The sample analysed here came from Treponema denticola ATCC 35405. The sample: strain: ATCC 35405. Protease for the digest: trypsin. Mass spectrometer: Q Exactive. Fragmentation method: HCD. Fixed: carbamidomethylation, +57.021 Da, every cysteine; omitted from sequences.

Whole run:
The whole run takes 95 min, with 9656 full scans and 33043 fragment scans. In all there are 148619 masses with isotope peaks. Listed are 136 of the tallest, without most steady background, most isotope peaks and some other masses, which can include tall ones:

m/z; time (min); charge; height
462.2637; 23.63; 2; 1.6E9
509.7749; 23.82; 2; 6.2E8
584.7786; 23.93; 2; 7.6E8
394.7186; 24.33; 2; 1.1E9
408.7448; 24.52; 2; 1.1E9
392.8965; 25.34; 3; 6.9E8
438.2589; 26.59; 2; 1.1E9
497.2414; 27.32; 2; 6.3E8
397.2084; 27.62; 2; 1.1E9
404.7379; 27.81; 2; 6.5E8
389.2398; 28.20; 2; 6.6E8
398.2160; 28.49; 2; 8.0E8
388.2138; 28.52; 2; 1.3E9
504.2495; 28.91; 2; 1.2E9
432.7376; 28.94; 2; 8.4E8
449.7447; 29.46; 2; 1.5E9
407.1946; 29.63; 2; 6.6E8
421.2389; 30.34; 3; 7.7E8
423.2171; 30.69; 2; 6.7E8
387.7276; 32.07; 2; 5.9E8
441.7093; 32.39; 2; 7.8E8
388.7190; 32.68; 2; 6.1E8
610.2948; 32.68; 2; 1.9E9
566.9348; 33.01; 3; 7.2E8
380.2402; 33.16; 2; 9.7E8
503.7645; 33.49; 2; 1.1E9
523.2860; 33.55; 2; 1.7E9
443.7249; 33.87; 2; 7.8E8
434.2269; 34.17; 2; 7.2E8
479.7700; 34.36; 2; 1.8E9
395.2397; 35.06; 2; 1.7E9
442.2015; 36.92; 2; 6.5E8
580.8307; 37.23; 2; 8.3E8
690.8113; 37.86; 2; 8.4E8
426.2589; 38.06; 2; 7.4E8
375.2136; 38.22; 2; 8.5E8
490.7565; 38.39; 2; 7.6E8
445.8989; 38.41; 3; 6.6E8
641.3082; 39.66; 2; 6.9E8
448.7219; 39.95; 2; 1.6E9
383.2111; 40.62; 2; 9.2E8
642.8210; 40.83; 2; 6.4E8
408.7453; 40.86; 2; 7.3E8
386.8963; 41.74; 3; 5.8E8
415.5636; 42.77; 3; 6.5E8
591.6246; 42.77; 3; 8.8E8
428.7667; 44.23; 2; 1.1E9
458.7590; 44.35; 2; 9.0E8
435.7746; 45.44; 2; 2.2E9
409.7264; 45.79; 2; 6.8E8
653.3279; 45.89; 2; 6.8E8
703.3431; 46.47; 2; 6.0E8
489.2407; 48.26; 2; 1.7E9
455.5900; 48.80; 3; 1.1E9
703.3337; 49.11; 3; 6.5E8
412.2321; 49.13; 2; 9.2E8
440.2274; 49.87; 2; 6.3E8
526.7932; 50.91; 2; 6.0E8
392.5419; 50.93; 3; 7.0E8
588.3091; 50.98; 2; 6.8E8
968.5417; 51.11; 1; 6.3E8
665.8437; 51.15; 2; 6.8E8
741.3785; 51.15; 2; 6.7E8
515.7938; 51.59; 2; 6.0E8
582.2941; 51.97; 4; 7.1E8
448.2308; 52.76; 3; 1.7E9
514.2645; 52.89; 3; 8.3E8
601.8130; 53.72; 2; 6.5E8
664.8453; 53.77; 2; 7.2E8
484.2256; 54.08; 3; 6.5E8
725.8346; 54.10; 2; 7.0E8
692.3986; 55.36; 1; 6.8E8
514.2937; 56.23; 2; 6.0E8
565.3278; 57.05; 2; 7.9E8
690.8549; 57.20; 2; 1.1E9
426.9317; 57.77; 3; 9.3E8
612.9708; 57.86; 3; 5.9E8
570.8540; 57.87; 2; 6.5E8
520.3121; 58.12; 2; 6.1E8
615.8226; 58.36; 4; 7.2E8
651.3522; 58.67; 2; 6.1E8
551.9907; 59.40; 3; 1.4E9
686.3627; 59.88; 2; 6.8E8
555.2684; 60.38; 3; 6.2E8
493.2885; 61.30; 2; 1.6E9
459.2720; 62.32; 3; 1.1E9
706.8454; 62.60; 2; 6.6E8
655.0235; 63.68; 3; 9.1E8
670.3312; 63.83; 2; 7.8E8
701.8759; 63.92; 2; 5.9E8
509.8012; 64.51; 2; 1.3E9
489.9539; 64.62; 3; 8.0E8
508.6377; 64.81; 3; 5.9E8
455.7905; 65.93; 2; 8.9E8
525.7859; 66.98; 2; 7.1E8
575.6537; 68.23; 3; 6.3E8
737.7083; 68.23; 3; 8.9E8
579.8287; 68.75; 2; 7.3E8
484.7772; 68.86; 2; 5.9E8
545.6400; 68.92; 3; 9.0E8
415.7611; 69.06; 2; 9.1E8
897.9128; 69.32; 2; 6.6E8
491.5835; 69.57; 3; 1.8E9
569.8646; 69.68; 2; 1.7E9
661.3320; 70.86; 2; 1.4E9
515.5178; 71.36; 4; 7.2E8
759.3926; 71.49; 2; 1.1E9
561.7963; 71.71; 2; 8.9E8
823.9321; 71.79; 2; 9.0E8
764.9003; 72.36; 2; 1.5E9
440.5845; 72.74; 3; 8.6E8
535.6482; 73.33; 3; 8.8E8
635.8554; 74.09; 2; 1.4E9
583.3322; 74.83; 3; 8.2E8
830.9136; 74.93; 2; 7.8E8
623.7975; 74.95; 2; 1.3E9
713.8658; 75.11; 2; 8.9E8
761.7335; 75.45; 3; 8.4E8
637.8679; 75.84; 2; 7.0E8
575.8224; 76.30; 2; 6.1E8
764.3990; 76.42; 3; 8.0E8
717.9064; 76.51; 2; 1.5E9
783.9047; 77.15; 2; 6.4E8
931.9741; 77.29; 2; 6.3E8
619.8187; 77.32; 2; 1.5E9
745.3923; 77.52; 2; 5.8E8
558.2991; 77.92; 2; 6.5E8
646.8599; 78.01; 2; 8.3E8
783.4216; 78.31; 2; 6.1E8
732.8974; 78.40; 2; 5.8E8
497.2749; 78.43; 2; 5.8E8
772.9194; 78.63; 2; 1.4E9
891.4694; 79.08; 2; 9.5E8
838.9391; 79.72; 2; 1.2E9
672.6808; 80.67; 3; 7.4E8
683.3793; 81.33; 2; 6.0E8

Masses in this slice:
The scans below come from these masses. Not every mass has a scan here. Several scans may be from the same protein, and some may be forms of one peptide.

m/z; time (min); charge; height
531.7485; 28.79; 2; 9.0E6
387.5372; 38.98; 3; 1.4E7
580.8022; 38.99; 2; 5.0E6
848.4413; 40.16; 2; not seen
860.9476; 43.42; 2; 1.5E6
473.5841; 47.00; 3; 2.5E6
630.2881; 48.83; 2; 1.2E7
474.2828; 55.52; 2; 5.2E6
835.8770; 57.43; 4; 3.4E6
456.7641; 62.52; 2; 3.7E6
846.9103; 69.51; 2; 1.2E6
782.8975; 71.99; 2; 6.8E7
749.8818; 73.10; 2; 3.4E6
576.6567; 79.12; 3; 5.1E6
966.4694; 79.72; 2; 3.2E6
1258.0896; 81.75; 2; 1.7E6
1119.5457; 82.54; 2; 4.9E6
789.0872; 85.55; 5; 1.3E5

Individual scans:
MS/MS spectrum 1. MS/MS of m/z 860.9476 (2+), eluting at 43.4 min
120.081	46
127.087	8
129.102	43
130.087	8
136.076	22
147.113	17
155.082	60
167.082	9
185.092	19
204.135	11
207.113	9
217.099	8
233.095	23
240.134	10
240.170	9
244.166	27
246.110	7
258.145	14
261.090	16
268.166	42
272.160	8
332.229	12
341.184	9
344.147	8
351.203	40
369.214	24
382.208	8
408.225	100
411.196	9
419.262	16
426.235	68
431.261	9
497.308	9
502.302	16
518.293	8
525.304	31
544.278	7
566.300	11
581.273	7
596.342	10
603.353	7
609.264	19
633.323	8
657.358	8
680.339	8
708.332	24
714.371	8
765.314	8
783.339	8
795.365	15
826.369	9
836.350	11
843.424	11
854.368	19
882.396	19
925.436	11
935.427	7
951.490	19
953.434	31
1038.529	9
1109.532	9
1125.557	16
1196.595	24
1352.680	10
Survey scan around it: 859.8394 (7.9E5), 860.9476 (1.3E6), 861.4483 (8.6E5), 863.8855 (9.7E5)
Assignments: y1 (147.113) | y2 (244.166) | y9 (951.490) | y10 (1038.529) | y11 (1125.557) | y12 (1196.595) | y14 (1352.680) | b2 (155.082) | b3 (268.166) | b4 (369.214) | b5 (426.235) | b6 (525.304) | b7 (596.342) | y1-H2O (129.102) | y1-NH3 (130.087) | b4-H2O (351.203) | b5-H2O (408.225) | a2 (127.087) | a3 (240.170) | a6 (497.308) | internal-SP-H2O (167.082) | internal-SP (185.092) | internal-TGV-H2O (240.134) | internal-ASS (246.110) | internal-TGV (258.145) | internal-GLT (272.160) | internal-SSHV (411.196) | internal-PAESSH (609.264)
Hits:
1. [Delta:H(2)C(2)]-AGLTGVASSPAESSHVPK, 90%

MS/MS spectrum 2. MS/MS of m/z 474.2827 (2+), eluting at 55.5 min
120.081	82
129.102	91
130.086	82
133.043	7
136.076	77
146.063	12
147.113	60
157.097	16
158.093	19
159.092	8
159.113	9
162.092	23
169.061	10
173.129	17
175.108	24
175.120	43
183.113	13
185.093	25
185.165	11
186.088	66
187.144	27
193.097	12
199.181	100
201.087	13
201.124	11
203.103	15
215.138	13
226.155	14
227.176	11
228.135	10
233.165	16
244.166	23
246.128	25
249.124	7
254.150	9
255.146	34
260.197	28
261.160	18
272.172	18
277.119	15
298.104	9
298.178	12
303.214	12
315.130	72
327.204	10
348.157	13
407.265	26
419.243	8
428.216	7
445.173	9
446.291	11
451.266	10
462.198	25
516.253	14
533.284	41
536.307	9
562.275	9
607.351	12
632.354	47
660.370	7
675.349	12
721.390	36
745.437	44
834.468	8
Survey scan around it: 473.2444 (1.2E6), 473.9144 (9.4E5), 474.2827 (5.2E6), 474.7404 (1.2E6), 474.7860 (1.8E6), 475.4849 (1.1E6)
Assignments: y1 (147.113) | y2 (260.197) | y3 (407.265) | y4 (536.307) | y5 (607.351) | y6 (721.390) | y7 (834.468) | b2 (227.176) | y1-H2O (129.102) | y1-NH3 (130.086) | a2 (199.181) | internal-NAE (315.130) | internal-AEF (348.157) | internal-INAE (428.216) | internal-NAEF (462.198) | immonium F (120.081)
Hits:
1. IINAEFIK, 99%

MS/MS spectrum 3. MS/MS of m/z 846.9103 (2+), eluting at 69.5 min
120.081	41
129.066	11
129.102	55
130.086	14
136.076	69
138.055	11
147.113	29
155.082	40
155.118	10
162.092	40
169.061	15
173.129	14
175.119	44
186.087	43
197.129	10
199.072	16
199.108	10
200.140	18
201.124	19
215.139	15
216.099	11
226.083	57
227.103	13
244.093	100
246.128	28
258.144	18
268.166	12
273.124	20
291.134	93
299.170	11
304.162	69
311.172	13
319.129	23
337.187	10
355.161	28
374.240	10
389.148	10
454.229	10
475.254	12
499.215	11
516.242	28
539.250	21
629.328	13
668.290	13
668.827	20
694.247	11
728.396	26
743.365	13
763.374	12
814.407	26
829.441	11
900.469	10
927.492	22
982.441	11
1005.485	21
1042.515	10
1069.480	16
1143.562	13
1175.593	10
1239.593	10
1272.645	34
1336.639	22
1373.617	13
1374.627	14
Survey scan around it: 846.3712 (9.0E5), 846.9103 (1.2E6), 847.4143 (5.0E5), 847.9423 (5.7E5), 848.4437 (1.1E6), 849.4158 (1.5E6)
Assignments: y1 (147.113) | y5 (539.250) | y6 (668.290) | y9 (982.441) | y10 (1069.480) | y12 (1239.593) | y13 (1336.639) | y13²⁺ (668.827) | b2 (244.093) | b4 (454.229) | y1-H2O (129.102) | y1-NH3 (130.086) | y5-CH4SO (475.254) | y7-H2O (763.374) | y10-CH4SO (1005.485) | y12-CH4SO (1175.593) | y13-CH4SO (1272.645) | b2-H2O (226.083) | a2 (216.099) | internal-GLS (258.144) | internal-IPG (268.166)
Hits:
1. ENIPGLSSNLESM[Oxidation]TGK, 99%

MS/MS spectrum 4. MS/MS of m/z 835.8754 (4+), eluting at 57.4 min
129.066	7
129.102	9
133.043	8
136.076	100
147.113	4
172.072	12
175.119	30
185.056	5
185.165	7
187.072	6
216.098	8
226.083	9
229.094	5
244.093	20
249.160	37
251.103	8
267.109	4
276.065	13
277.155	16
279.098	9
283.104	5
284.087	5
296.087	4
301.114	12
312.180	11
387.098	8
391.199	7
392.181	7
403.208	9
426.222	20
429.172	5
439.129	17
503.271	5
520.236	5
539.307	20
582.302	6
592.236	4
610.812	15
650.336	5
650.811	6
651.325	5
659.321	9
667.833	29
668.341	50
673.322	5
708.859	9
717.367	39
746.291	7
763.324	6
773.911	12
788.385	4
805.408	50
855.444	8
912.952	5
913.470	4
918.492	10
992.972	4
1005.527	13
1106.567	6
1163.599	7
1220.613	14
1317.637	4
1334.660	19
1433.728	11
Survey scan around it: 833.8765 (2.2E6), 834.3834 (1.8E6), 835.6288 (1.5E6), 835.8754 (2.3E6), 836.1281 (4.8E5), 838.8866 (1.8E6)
Assignments: y1 (175.119) | y2 (312.180) | y3 (426.222) | y4 (539.307) | y6 (805.408) | y6²⁺ (403.208) | y7 (918.492) | y8 (1005.527) | y8²⁺ (503.271) | y9 (1106.567) | y10 (1163.599) | y10²⁺ (582.302) | y11 (1220.613) | y11²⁺ (610.812) | y12 (1334.660) | y12²⁺ (667.833) | y13 (1433.728) | y13²⁺ (717.367) | y14²⁺ (773.911) | y15²⁺ (855.444) | y16²⁺ (912.952) | y17²⁺ (992.972) | b2 (277.155) | b3 (391.199) | b4 (520.236) | b7 (763.324) | y5-H2O (650.336) | y5-NH3 (651.325) | y6-NH3 (788.385) | y12-NH3 (1317.637) | y12-NH3²⁺ (659.321) | y13-NH3²⁺ (708.859) | a2 (249.160) | internal-GA (129.066) | internal-GN (172.072) | internal-EG (187.072) | internal-GGT (216.098) | internal-NE-H2O (226.083) | internal-NGG (229.094) | internal-NE (244.093) | internal-DY-CO (251.103) | internal-HE (267.109) | internal-CD (276.065) | internal-DY (279.098) | internal-NEG-H2O (283.104) | internal-NEG (301.114) | internal-DYI (392.181) | internal-CDY (439.129) | immonium C(cam) (133.043) | immonium Y (136.076)
Hits:
1. YLNEGGEYGAGNECDYIVNGGTSIHEINHR as its M+2 isotope, 80%
2. YLNEGGEYGAGN[Deamidated]ECDYIVNGGTSIHEINHR as its M+1 isotope, 15%
Either deamidation, or the instrument picked a heavier isotope.

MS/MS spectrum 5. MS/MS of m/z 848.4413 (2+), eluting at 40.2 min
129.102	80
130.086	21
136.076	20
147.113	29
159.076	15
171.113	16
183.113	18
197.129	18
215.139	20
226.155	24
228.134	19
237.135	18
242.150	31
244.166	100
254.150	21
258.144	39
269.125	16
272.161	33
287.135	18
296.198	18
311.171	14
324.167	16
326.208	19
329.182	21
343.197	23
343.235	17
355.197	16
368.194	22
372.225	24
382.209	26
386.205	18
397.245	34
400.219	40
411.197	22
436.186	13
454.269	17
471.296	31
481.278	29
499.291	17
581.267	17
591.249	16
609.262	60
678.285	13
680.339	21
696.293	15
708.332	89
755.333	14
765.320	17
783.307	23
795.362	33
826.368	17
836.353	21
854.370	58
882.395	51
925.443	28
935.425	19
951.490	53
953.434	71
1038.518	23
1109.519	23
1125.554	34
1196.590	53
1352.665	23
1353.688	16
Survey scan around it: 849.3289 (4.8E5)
Assignments: y1 (147.113) | y2 (244.166) | y3 (343.235) | y9 (951.490) | y10 (1038.518) | y11 (1125.554) | y12 (1196.590) | b3 (242.150) | b4 (343.197) | b5 (400.219) | b6 (499.291) | y1-H2O (129.102) | y1-NH3 (130.086) | y2-H2O (226.155) | y3-NH3 (326.208) | b5-H2O (382.209) | b6-H2O (481.278) | a5 (372.225) | a6 (471.296) | internal-GVA (228.134) | internal-GLT-H2O (254.150) | internal-TGV (258.144) | internal-GLT (272.161) | internal-SHV (324.167) | internal-GLTG (329.182) | internal-SSHV (411.197) | internal-PAESSH (609.262)
Hits:
1. AGLTGVASSPAESSHVPK as its M+1 isotope, 99%

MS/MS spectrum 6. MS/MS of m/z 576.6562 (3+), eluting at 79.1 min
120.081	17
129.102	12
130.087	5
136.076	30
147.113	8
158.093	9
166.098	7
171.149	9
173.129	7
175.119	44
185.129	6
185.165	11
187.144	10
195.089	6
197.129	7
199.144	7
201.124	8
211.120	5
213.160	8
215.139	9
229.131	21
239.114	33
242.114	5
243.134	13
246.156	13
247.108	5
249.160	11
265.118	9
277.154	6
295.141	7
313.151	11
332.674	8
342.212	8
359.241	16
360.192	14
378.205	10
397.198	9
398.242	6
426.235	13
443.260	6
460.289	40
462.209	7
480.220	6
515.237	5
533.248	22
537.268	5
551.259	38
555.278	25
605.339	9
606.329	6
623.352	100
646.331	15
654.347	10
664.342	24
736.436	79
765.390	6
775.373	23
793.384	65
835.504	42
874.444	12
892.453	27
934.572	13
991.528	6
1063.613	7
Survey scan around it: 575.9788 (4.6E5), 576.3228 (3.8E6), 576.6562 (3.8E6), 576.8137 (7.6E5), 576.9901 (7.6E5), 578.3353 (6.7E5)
Assignments: y1 (175.119) | y2 (246.156) | y3 (359.241) | y4 (460.289) | y5 (623.352) | y6 (736.436) | y7 (835.504) | y8 (934.572) | y9 (1063.613) | b2 (239.114) | b5 (480.220) | b6 (551.259) | b7 (664.342) | b7²⁺ (332.674) | b8 (793.384) | b8²⁺ (397.198) | b9 (892.453) | b10 (991.528) | y1-NH3 (158.093) | y2-NH3 (229.131) | y3-NH3 (342.212) | y4-NH3 (443.260) | y5-H2O (605.339) | y5-NH3 (606.329) | b5-H2O (462.209) | b6-H2O (533.248) | b7-H2O (646.331) | b8-H2O (775.373) | b9-H2O (874.444) | a2 (211.120) | a8 (765.390) | internal-VV-CO (171.149) | internal-AL (185.129) | internal-VL-CO (185.165) | internal-TI-CO (187.144) | internal-TI-H2O (197.129) | internal-VV (199.144) | internal-VL (213.160) | internal-TI (215.139) | internal-PGS (242.114) | internal-LE (243.134) | internal-YT-H2O (247.108) | internal-LY-CO (249.160) | internal-YT (265.118) | internal-LY (277.154) | internal-PGSA (313.151) | internal-LYT-H2O (360.192) | internal-LYT (378.205) | internal-PGSAL (426.235) | internal-PGSALE (555.278) | immonium Y (136.076)
Hits:
1. HTPGSALEVVLYTIAR as its M+1 isotope, 99%

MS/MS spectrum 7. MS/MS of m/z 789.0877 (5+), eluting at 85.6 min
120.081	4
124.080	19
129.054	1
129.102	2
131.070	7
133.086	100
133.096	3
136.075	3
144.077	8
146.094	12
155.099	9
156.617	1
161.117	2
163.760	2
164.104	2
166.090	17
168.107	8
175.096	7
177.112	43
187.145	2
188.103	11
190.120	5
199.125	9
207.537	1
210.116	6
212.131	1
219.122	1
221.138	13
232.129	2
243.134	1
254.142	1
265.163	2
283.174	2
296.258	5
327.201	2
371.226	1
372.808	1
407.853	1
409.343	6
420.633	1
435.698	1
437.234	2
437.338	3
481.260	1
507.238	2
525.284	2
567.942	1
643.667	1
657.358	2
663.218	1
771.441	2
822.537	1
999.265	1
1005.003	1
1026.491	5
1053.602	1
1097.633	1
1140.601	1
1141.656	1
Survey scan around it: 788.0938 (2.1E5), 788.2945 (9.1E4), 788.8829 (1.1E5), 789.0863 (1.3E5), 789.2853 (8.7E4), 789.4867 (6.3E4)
Assignments: none made
Hits: no confident match

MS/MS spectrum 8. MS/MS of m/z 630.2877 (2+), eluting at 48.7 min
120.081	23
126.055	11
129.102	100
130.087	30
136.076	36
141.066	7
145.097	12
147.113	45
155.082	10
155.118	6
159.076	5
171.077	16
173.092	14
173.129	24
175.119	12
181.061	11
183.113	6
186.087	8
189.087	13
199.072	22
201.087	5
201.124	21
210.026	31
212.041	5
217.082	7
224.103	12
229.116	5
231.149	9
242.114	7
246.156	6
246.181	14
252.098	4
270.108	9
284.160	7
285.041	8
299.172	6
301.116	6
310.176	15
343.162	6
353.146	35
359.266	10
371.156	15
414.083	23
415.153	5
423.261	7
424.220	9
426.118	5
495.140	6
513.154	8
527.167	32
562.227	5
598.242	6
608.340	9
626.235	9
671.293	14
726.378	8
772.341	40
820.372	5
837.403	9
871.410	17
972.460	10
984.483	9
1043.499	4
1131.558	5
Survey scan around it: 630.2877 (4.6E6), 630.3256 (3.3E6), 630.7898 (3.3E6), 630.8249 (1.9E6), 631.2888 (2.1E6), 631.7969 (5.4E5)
Assignments: none made
Hits: unassigned

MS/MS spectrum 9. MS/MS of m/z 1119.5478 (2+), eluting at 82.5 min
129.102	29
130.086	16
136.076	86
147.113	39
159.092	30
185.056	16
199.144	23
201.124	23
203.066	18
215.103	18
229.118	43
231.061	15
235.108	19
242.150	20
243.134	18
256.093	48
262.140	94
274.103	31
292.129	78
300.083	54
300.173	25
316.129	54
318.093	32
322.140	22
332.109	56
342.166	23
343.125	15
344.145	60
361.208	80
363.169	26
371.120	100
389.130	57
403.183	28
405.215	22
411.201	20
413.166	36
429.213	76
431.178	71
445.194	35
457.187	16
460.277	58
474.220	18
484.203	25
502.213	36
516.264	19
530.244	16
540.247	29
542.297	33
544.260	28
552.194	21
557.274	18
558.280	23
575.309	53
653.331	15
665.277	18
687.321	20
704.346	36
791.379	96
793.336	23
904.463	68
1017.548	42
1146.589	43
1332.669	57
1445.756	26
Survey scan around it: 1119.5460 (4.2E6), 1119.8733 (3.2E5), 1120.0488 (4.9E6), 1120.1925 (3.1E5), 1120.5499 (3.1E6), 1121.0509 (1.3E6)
Assignments: y1 (147.113) | y2 (262.140) | y3 (361.208) | y4 (460.277) | y5 (575.309) | y6 (704.346) | y7 (791.379) | y8 (904.463) | y9 (1017.548) | y10 (1146.589) | y11 (1332.669) | y12 (1445.756) | b2 (229.118) | b3 (344.145) | b4 (431.178) | b5 (502.213) | b6 (665.277) | b7 (793.336) | y1-H2O (129.102) | y1-NH3 (130.086) | y5-NH3 (558.280) | y6-NH3 (687.321) | b4-H2O (413.166) | b5-H2O (484.203) | a2 (201.124) | a4 (403.183) | a5 (474.220) | internal-DS-H2O (185.056) | internal-VV (199.144) | internal-DS (203.066) | internal-DV (215.103) | internal-DD (231.061) | internal-AY (235.108) | internal-QL (242.150) | internal-EI (243.134) | internal-DSA-H2O (256.093) | internal-DSA (274.103) | internal-YQ (292.129) | internal-DDS-H2O (300.083) | internal-LW (300.173) | internal-WE (316.129) | internal-DDS (318.093) | internal-SAY (322.140) | internal-SED (332.109) | internal-AYQ (363.169) | internal-DDSA (389.130) | internal-YQL (405.215) | internal-LWE-H2O (411.201) | internal-LWE (429.213) | internal-LSED (445.194) | internal-LWEI (542.297) | internal-QLWE (557.274) | immonium Y (136.076) | immonium W (159.092)
Hits:
1. LDDSAYQLWEILSEDVVDK, 99%

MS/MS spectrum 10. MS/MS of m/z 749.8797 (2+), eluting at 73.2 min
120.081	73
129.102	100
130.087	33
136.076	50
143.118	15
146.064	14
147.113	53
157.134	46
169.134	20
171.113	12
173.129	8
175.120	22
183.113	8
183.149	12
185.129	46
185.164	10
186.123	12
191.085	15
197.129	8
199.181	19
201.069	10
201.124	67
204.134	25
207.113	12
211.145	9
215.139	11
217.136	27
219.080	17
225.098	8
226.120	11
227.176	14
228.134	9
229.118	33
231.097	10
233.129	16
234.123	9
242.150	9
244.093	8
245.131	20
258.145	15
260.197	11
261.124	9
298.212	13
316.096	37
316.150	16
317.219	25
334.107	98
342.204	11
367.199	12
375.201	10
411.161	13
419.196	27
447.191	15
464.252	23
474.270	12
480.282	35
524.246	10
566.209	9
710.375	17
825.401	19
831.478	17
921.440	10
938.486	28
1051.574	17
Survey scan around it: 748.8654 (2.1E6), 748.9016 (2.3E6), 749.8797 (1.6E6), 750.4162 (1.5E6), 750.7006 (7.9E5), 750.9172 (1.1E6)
Assignments: y1 (147.113) | y2 (260.197) | y3 (317.219) | y4 (480.282) | y6 (710.375) | y7 (825.401) | y8 (938.486) | y9 (1051.574) | b2 (219.080) | b3 (334.107) | b4 (447.191) | y1-H2O (129.102) | y1-NH3 (130.087) | b2-H2O (201.069) | b3-H2O (316.096) | a2 (191.085) | a4 (419.196) | internal-SDI (316.150) | internal-DII (342.204) | immonium Y (136.076)
Hits:
1. MSDIIIDTEYGIK as its M+1 isotope, 99%

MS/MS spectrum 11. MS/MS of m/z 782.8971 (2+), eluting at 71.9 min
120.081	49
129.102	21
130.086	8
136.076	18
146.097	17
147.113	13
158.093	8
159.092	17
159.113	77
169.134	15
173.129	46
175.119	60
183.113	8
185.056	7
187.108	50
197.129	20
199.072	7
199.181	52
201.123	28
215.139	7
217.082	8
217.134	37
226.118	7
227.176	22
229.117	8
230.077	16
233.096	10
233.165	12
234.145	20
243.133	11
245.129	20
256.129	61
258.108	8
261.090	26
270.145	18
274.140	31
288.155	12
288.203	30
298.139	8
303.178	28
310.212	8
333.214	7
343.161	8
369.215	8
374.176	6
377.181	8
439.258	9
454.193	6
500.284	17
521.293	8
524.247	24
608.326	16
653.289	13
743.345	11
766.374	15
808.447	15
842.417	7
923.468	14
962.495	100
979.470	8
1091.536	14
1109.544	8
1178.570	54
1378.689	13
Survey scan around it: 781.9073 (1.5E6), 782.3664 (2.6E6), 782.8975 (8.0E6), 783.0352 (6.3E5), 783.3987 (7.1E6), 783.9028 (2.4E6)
Assignments: y1 (175.119) | y3 (377.181) | y4 (524.247) | y5 (653.289) | y6 (766.374) | y8 (962.495) | y9 (1091.536) | y10 (1178.570) | y12 (1378.689) | b2 (187.108) | b3 (274.140) | y1-NH3 (158.093) | b3-H2O (256.129) | b4-H2O (369.215) | a2 (159.113) | internal-PV-CO (169.134) | internal-SI-CO (173.129) | internal-SI-H2O (183.113) | internal-PV (197.129) | internal-SE-H2O (199.072) | internal-SI (201.123) | internal-IE-CO (215.139) | internal-SE (217.082) | internal-IE (243.133) | internal-SIS-H2O (270.145) | internal-SIS (288.155) | internal-PVI (310.212) | internal-EPVI (439.258) | immonium F (120.081)
Hits:
1. SVSISEPVIEFSDR, 99%

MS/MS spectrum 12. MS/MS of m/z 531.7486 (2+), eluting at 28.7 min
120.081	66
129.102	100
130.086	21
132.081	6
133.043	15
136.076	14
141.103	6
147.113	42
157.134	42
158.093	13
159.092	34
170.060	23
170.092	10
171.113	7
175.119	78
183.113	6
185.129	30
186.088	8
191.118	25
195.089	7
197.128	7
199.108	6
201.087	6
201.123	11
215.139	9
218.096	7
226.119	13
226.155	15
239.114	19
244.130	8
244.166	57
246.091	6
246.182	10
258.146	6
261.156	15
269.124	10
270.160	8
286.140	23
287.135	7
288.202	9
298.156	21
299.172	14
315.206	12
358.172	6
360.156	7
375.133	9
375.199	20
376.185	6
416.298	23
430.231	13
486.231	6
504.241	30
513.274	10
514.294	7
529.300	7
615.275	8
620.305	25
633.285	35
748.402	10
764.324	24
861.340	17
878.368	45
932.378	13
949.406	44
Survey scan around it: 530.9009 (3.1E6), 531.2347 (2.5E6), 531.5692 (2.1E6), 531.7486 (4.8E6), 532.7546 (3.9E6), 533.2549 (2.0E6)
Assignments: y1 (175.119) | y3 (375.199) | y4 (504.241) | y5 (633.285) | y6 (764.324) | y7 (878.368) | y8 (949.406) | b2 (185.129) | b3 (299.172) | y1-NH3 (158.093) | y2-NH3 (287.135) | y3-NH3 (358.172) | y4-H2O (486.231) | y5-H2O (615.275) | y7-NH3 (861.340) | y8-NH3 (932.378) | a2 (157.134) | internal-NME (375.133)
Hits:
1. IANMEEAER, 99%

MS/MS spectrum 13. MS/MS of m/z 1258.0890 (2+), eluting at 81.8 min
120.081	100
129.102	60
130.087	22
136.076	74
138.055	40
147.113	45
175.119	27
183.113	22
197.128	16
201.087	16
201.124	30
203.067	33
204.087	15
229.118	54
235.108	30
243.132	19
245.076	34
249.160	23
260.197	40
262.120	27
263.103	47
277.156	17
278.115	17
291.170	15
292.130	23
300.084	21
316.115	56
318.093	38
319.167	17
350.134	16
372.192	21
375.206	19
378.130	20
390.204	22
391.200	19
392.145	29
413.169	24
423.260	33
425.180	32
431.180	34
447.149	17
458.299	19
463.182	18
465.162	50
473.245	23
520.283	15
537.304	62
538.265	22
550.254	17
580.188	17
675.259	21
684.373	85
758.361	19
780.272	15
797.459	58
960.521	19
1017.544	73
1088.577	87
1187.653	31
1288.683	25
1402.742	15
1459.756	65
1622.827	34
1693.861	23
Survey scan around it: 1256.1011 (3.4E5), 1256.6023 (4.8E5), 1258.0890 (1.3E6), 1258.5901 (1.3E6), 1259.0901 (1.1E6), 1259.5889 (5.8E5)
Assignments: y1 (147.113) | y2 (260.197) | y3 (423.260) | y4 (537.304) | y5 (684.373) | y6 (797.459) | y7 (960.521) | y8 (1017.544) | y9 (1088.577) | y10 (1187.653) | y11 (1288.683) | y12 (1402.742) | y13 (1459.756) | y14 (1622.827) | y15 (1693.861) | b2 (229.118) | b4 (431.180) | y1-H2O (129.102) | y1-NH3 (130.087) | y4-NH3 (520.283) | b4-H2O (413.169) | b6-H2O (675.259) | a2 (201.124) | internal-EA (201.087) | internal-DS (203.067) | internal-AY (235.108) | internal-DE (245.076) | internal-YL-CO (249.160) | internal-FN (262.120) | internal-DF (263.103) | internal-YL (277.156) | internal-NY (278.115) | internal-AYG (292.130) | internal-DSD-H2O (300.084) | internal-DEA (316.115) | internal-DSD (318.093) | internal-SDF (350.134) | internal-LFN (375.206) | internal-DFD (378.130) | internal-NYL (391.200) | internal-FDE (392.145) | internal-FNY (425.180) | internal-FDEA (463.182) | internal-DSDF (465.162) | internal-YLFN (538.265) | immonium F (120.081) | immonium Y (136.076)
Hits:
1. LDSDFDEAYGNTVAGYLFNYLK, 99%

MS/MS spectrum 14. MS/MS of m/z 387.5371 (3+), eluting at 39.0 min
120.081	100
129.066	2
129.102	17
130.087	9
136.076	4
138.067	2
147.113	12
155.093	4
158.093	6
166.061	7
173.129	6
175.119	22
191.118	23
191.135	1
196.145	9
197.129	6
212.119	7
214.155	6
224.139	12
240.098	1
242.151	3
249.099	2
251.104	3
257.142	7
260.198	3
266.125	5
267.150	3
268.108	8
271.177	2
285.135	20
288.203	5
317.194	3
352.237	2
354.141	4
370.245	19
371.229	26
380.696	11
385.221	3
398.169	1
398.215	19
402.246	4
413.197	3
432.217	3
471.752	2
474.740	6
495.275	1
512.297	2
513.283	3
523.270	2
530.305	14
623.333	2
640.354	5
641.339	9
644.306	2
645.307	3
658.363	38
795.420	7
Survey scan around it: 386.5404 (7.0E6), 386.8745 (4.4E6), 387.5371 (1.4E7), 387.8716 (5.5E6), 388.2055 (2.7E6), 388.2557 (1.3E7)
Assignments: y1 (175.119) | y2 (288.203) | y3 (402.246) | y4 (530.305) | y5 (658.363) | y6 (795.420) | y6²⁺ (398.215) | y7²⁺ (471.752) | y1-NH3 (158.093) | y2-NH3 (271.177) | y3-NH3 (385.221) | y4-H2O (512.297) | y4-NH3 (513.283) | y4-NH3²⁺ (257.142) | y5-NH3 (641.339) | a2 (191.118) | internal-HQ (266.125) | internal-FH (285.135) | internal-FHQ (413.197) | immonium F (120.081)
Hits:
1. AFFHQQNLR, 99%

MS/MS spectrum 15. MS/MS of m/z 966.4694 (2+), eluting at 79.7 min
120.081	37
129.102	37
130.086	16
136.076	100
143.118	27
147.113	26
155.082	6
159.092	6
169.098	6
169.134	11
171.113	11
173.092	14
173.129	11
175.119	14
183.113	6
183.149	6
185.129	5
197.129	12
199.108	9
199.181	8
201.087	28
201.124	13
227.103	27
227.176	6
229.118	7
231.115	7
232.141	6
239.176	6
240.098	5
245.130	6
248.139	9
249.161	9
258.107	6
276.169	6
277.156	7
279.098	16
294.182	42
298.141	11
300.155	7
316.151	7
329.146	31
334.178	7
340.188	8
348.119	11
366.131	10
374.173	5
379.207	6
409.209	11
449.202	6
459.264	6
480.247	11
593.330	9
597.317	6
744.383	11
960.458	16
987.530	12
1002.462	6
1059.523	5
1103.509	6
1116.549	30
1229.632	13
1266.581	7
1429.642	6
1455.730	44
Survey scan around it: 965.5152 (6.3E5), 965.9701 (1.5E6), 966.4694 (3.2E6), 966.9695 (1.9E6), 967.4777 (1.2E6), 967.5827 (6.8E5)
Assignments: y1 (175.119) | y2 (232.141) | y3 (379.207) | y5 (597.317) | y6 (744.383) | y8 (960.458) | y9 (1059.523) | y10 (1116.549) | y11 (1229.632) | y13 (1455.730) | b2 (201.087) | b3 (329.146) | a2 (173.092) | internal-VSE-H2O (298.141) | internal-EIG (300.155) | internal-VSE (316.151) | internal-PEI (340.188) | internal-FPE (374.173) | immonium F (120.081)
Hits:
1. AEQFPEIGVSEFAFFGR as its M+1 isotope, 99%

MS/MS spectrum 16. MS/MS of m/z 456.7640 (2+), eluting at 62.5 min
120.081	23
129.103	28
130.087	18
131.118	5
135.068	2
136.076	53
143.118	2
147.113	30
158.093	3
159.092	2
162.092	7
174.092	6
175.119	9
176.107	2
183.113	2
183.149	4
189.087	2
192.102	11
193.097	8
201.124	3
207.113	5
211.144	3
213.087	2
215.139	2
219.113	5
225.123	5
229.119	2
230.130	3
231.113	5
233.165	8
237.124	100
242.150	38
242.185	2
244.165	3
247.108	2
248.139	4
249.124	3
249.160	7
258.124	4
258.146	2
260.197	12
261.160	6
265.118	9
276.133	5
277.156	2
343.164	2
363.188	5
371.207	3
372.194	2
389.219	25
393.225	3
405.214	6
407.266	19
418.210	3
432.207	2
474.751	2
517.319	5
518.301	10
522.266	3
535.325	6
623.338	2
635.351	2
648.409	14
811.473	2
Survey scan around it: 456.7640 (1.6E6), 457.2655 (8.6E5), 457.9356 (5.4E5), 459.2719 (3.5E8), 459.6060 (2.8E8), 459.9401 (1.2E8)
Assignments: y1 (147.113) | y2 (260.197) | y3 (407.266) | y4 (535.325) | y5 (648.409) | y6 (811.473) | b2 (265.118) | y1-H2O (129.103) | y1-NH3 (130.087) | y2-H2O (242.185) | y4-NH3 (518.301) | b2-H2O (247.108) | a2 (237.124) | internal-FL-CO (233.165) | internal-IQ (242.150) | internal-QF-CO (248.139) | internal-YI-CO (249.160) | internal-FL (261.160) | internal-QF (276.133) | internal-YI (277.156) | internal-IQF (389.219) | internal-YIQ (405.214) | immonium F (120.081) | immonium Y (136.076)
Hits:
1. TYIQFLK, 99%

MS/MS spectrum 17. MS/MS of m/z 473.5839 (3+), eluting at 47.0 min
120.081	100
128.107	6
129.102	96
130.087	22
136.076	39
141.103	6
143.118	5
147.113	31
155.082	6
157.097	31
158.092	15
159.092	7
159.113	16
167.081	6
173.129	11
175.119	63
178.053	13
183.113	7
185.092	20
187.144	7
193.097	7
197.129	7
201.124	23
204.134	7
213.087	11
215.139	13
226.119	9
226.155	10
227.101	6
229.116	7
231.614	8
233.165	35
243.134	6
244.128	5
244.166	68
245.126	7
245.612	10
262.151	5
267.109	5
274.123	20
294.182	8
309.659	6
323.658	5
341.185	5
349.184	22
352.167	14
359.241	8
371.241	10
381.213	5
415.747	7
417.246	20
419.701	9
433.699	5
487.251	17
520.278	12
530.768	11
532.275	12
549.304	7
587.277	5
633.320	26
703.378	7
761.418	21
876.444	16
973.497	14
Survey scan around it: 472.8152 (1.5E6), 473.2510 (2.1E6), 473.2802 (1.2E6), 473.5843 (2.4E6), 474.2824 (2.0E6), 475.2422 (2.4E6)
Assignments: y1 (175.119) | y3 (417.246) | y4 (532.275) | y5 (633.320) | y6 (761.418) | y6²⁺ (381.213) | y7 (876.444) | y8 (973.497) | y8²⁺ (487.251) | y9²⁺ (530.768) | y1-NH3 (158.092) | a2 (233.165) | internal-PDK (341.185) | immonium F (120.081)
Hits:
1. LFPSPDKTDIER as its M+1 isotope, 99%

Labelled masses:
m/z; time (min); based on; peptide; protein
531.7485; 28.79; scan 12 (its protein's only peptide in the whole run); IANMEEAER; fleN (rests on one peptide)
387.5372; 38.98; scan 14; AFFHQQNLR; Transporter, putative (Q73QI3)
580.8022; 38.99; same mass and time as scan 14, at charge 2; AFFHQQNLR; Transporter, putative (Q73QI3)
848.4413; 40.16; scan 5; AGLTGVASSPAESSHVPK as its M+1 isotope; fliY
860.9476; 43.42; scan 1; [Delta:H(2)C(2)]-AGLTGVASSPAESSHVPK; fliY
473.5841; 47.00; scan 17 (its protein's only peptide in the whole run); LFPSPDKTDIER as its M+1 isotope; Uncharacterized protein (Q73Q87) (rests on one peptide)
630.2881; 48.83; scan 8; unknown; -
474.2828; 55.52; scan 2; IINAEFIK; engB
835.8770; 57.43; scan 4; YLNEGGEYGAGNECDYIVNGGTSIHEINHR as its M+2 isotope (uncertain); Transporter, putative (Q73QI3)
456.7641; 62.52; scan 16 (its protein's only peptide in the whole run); TYIQFLK; Uncharacterized protein (Q73Q87) (rests on one peptide)
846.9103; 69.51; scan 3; ENIPGLSSNLESM[Oxidation]TGK; fliY
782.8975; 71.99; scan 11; SVSISEPVIEFSDR; fliY
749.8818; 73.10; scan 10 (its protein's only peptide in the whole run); MSDIIIDTEYGIK as its M+1 isotope; fleN (rests on one peptide)
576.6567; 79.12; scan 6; HTPGSALEVVLYTIAR as its M+1 isotope; Transporter, putative (Q73QI3)
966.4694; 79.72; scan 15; AEQFPEIGVSEFAFFGR as its M+1 isotope; engB
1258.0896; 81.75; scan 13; LDSDFDEAYGNTVAGYLFNYLK; Transporter, putative (Q73QI3)
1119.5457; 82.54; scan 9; LDDSAYQLWEILSEDVVDK; fliY
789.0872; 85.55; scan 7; unknown; -

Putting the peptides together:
- Scans 1, 3, 5, 9 and 11: 4 peptides of Flagellar motor switch protein FliN (fliY, F7ITY1). These scans cover residues 49-78, 154-171 and 190-208 of its 393 residues.
- Scans 2 and 15: 2 peptides of Probable GTP-binding protein EngB (engB, Q73K17). These scans cover residues 3-10 and 15-31 of its 212 residues.
- Scans 4, 6, 13 and 14: 4 peptides of Transporter, putative (TDE_0460, Q73QI3). These scans cover residues 6-14, 86-101 and 129-180 of its 222 residues.
- Scans 10 and 12: 2 peptides of Flagellar synthesis regulator FleN (fleN, Q73J90). These scans cover residues 98-110 and 121-129 of its 295 residues.
- Scans 16 and 17: 2 peptides of Uncharacterized protein (TDE_0556, Q73Q87). These scans cover residues 68-79 and 117-123 of its 184 residues.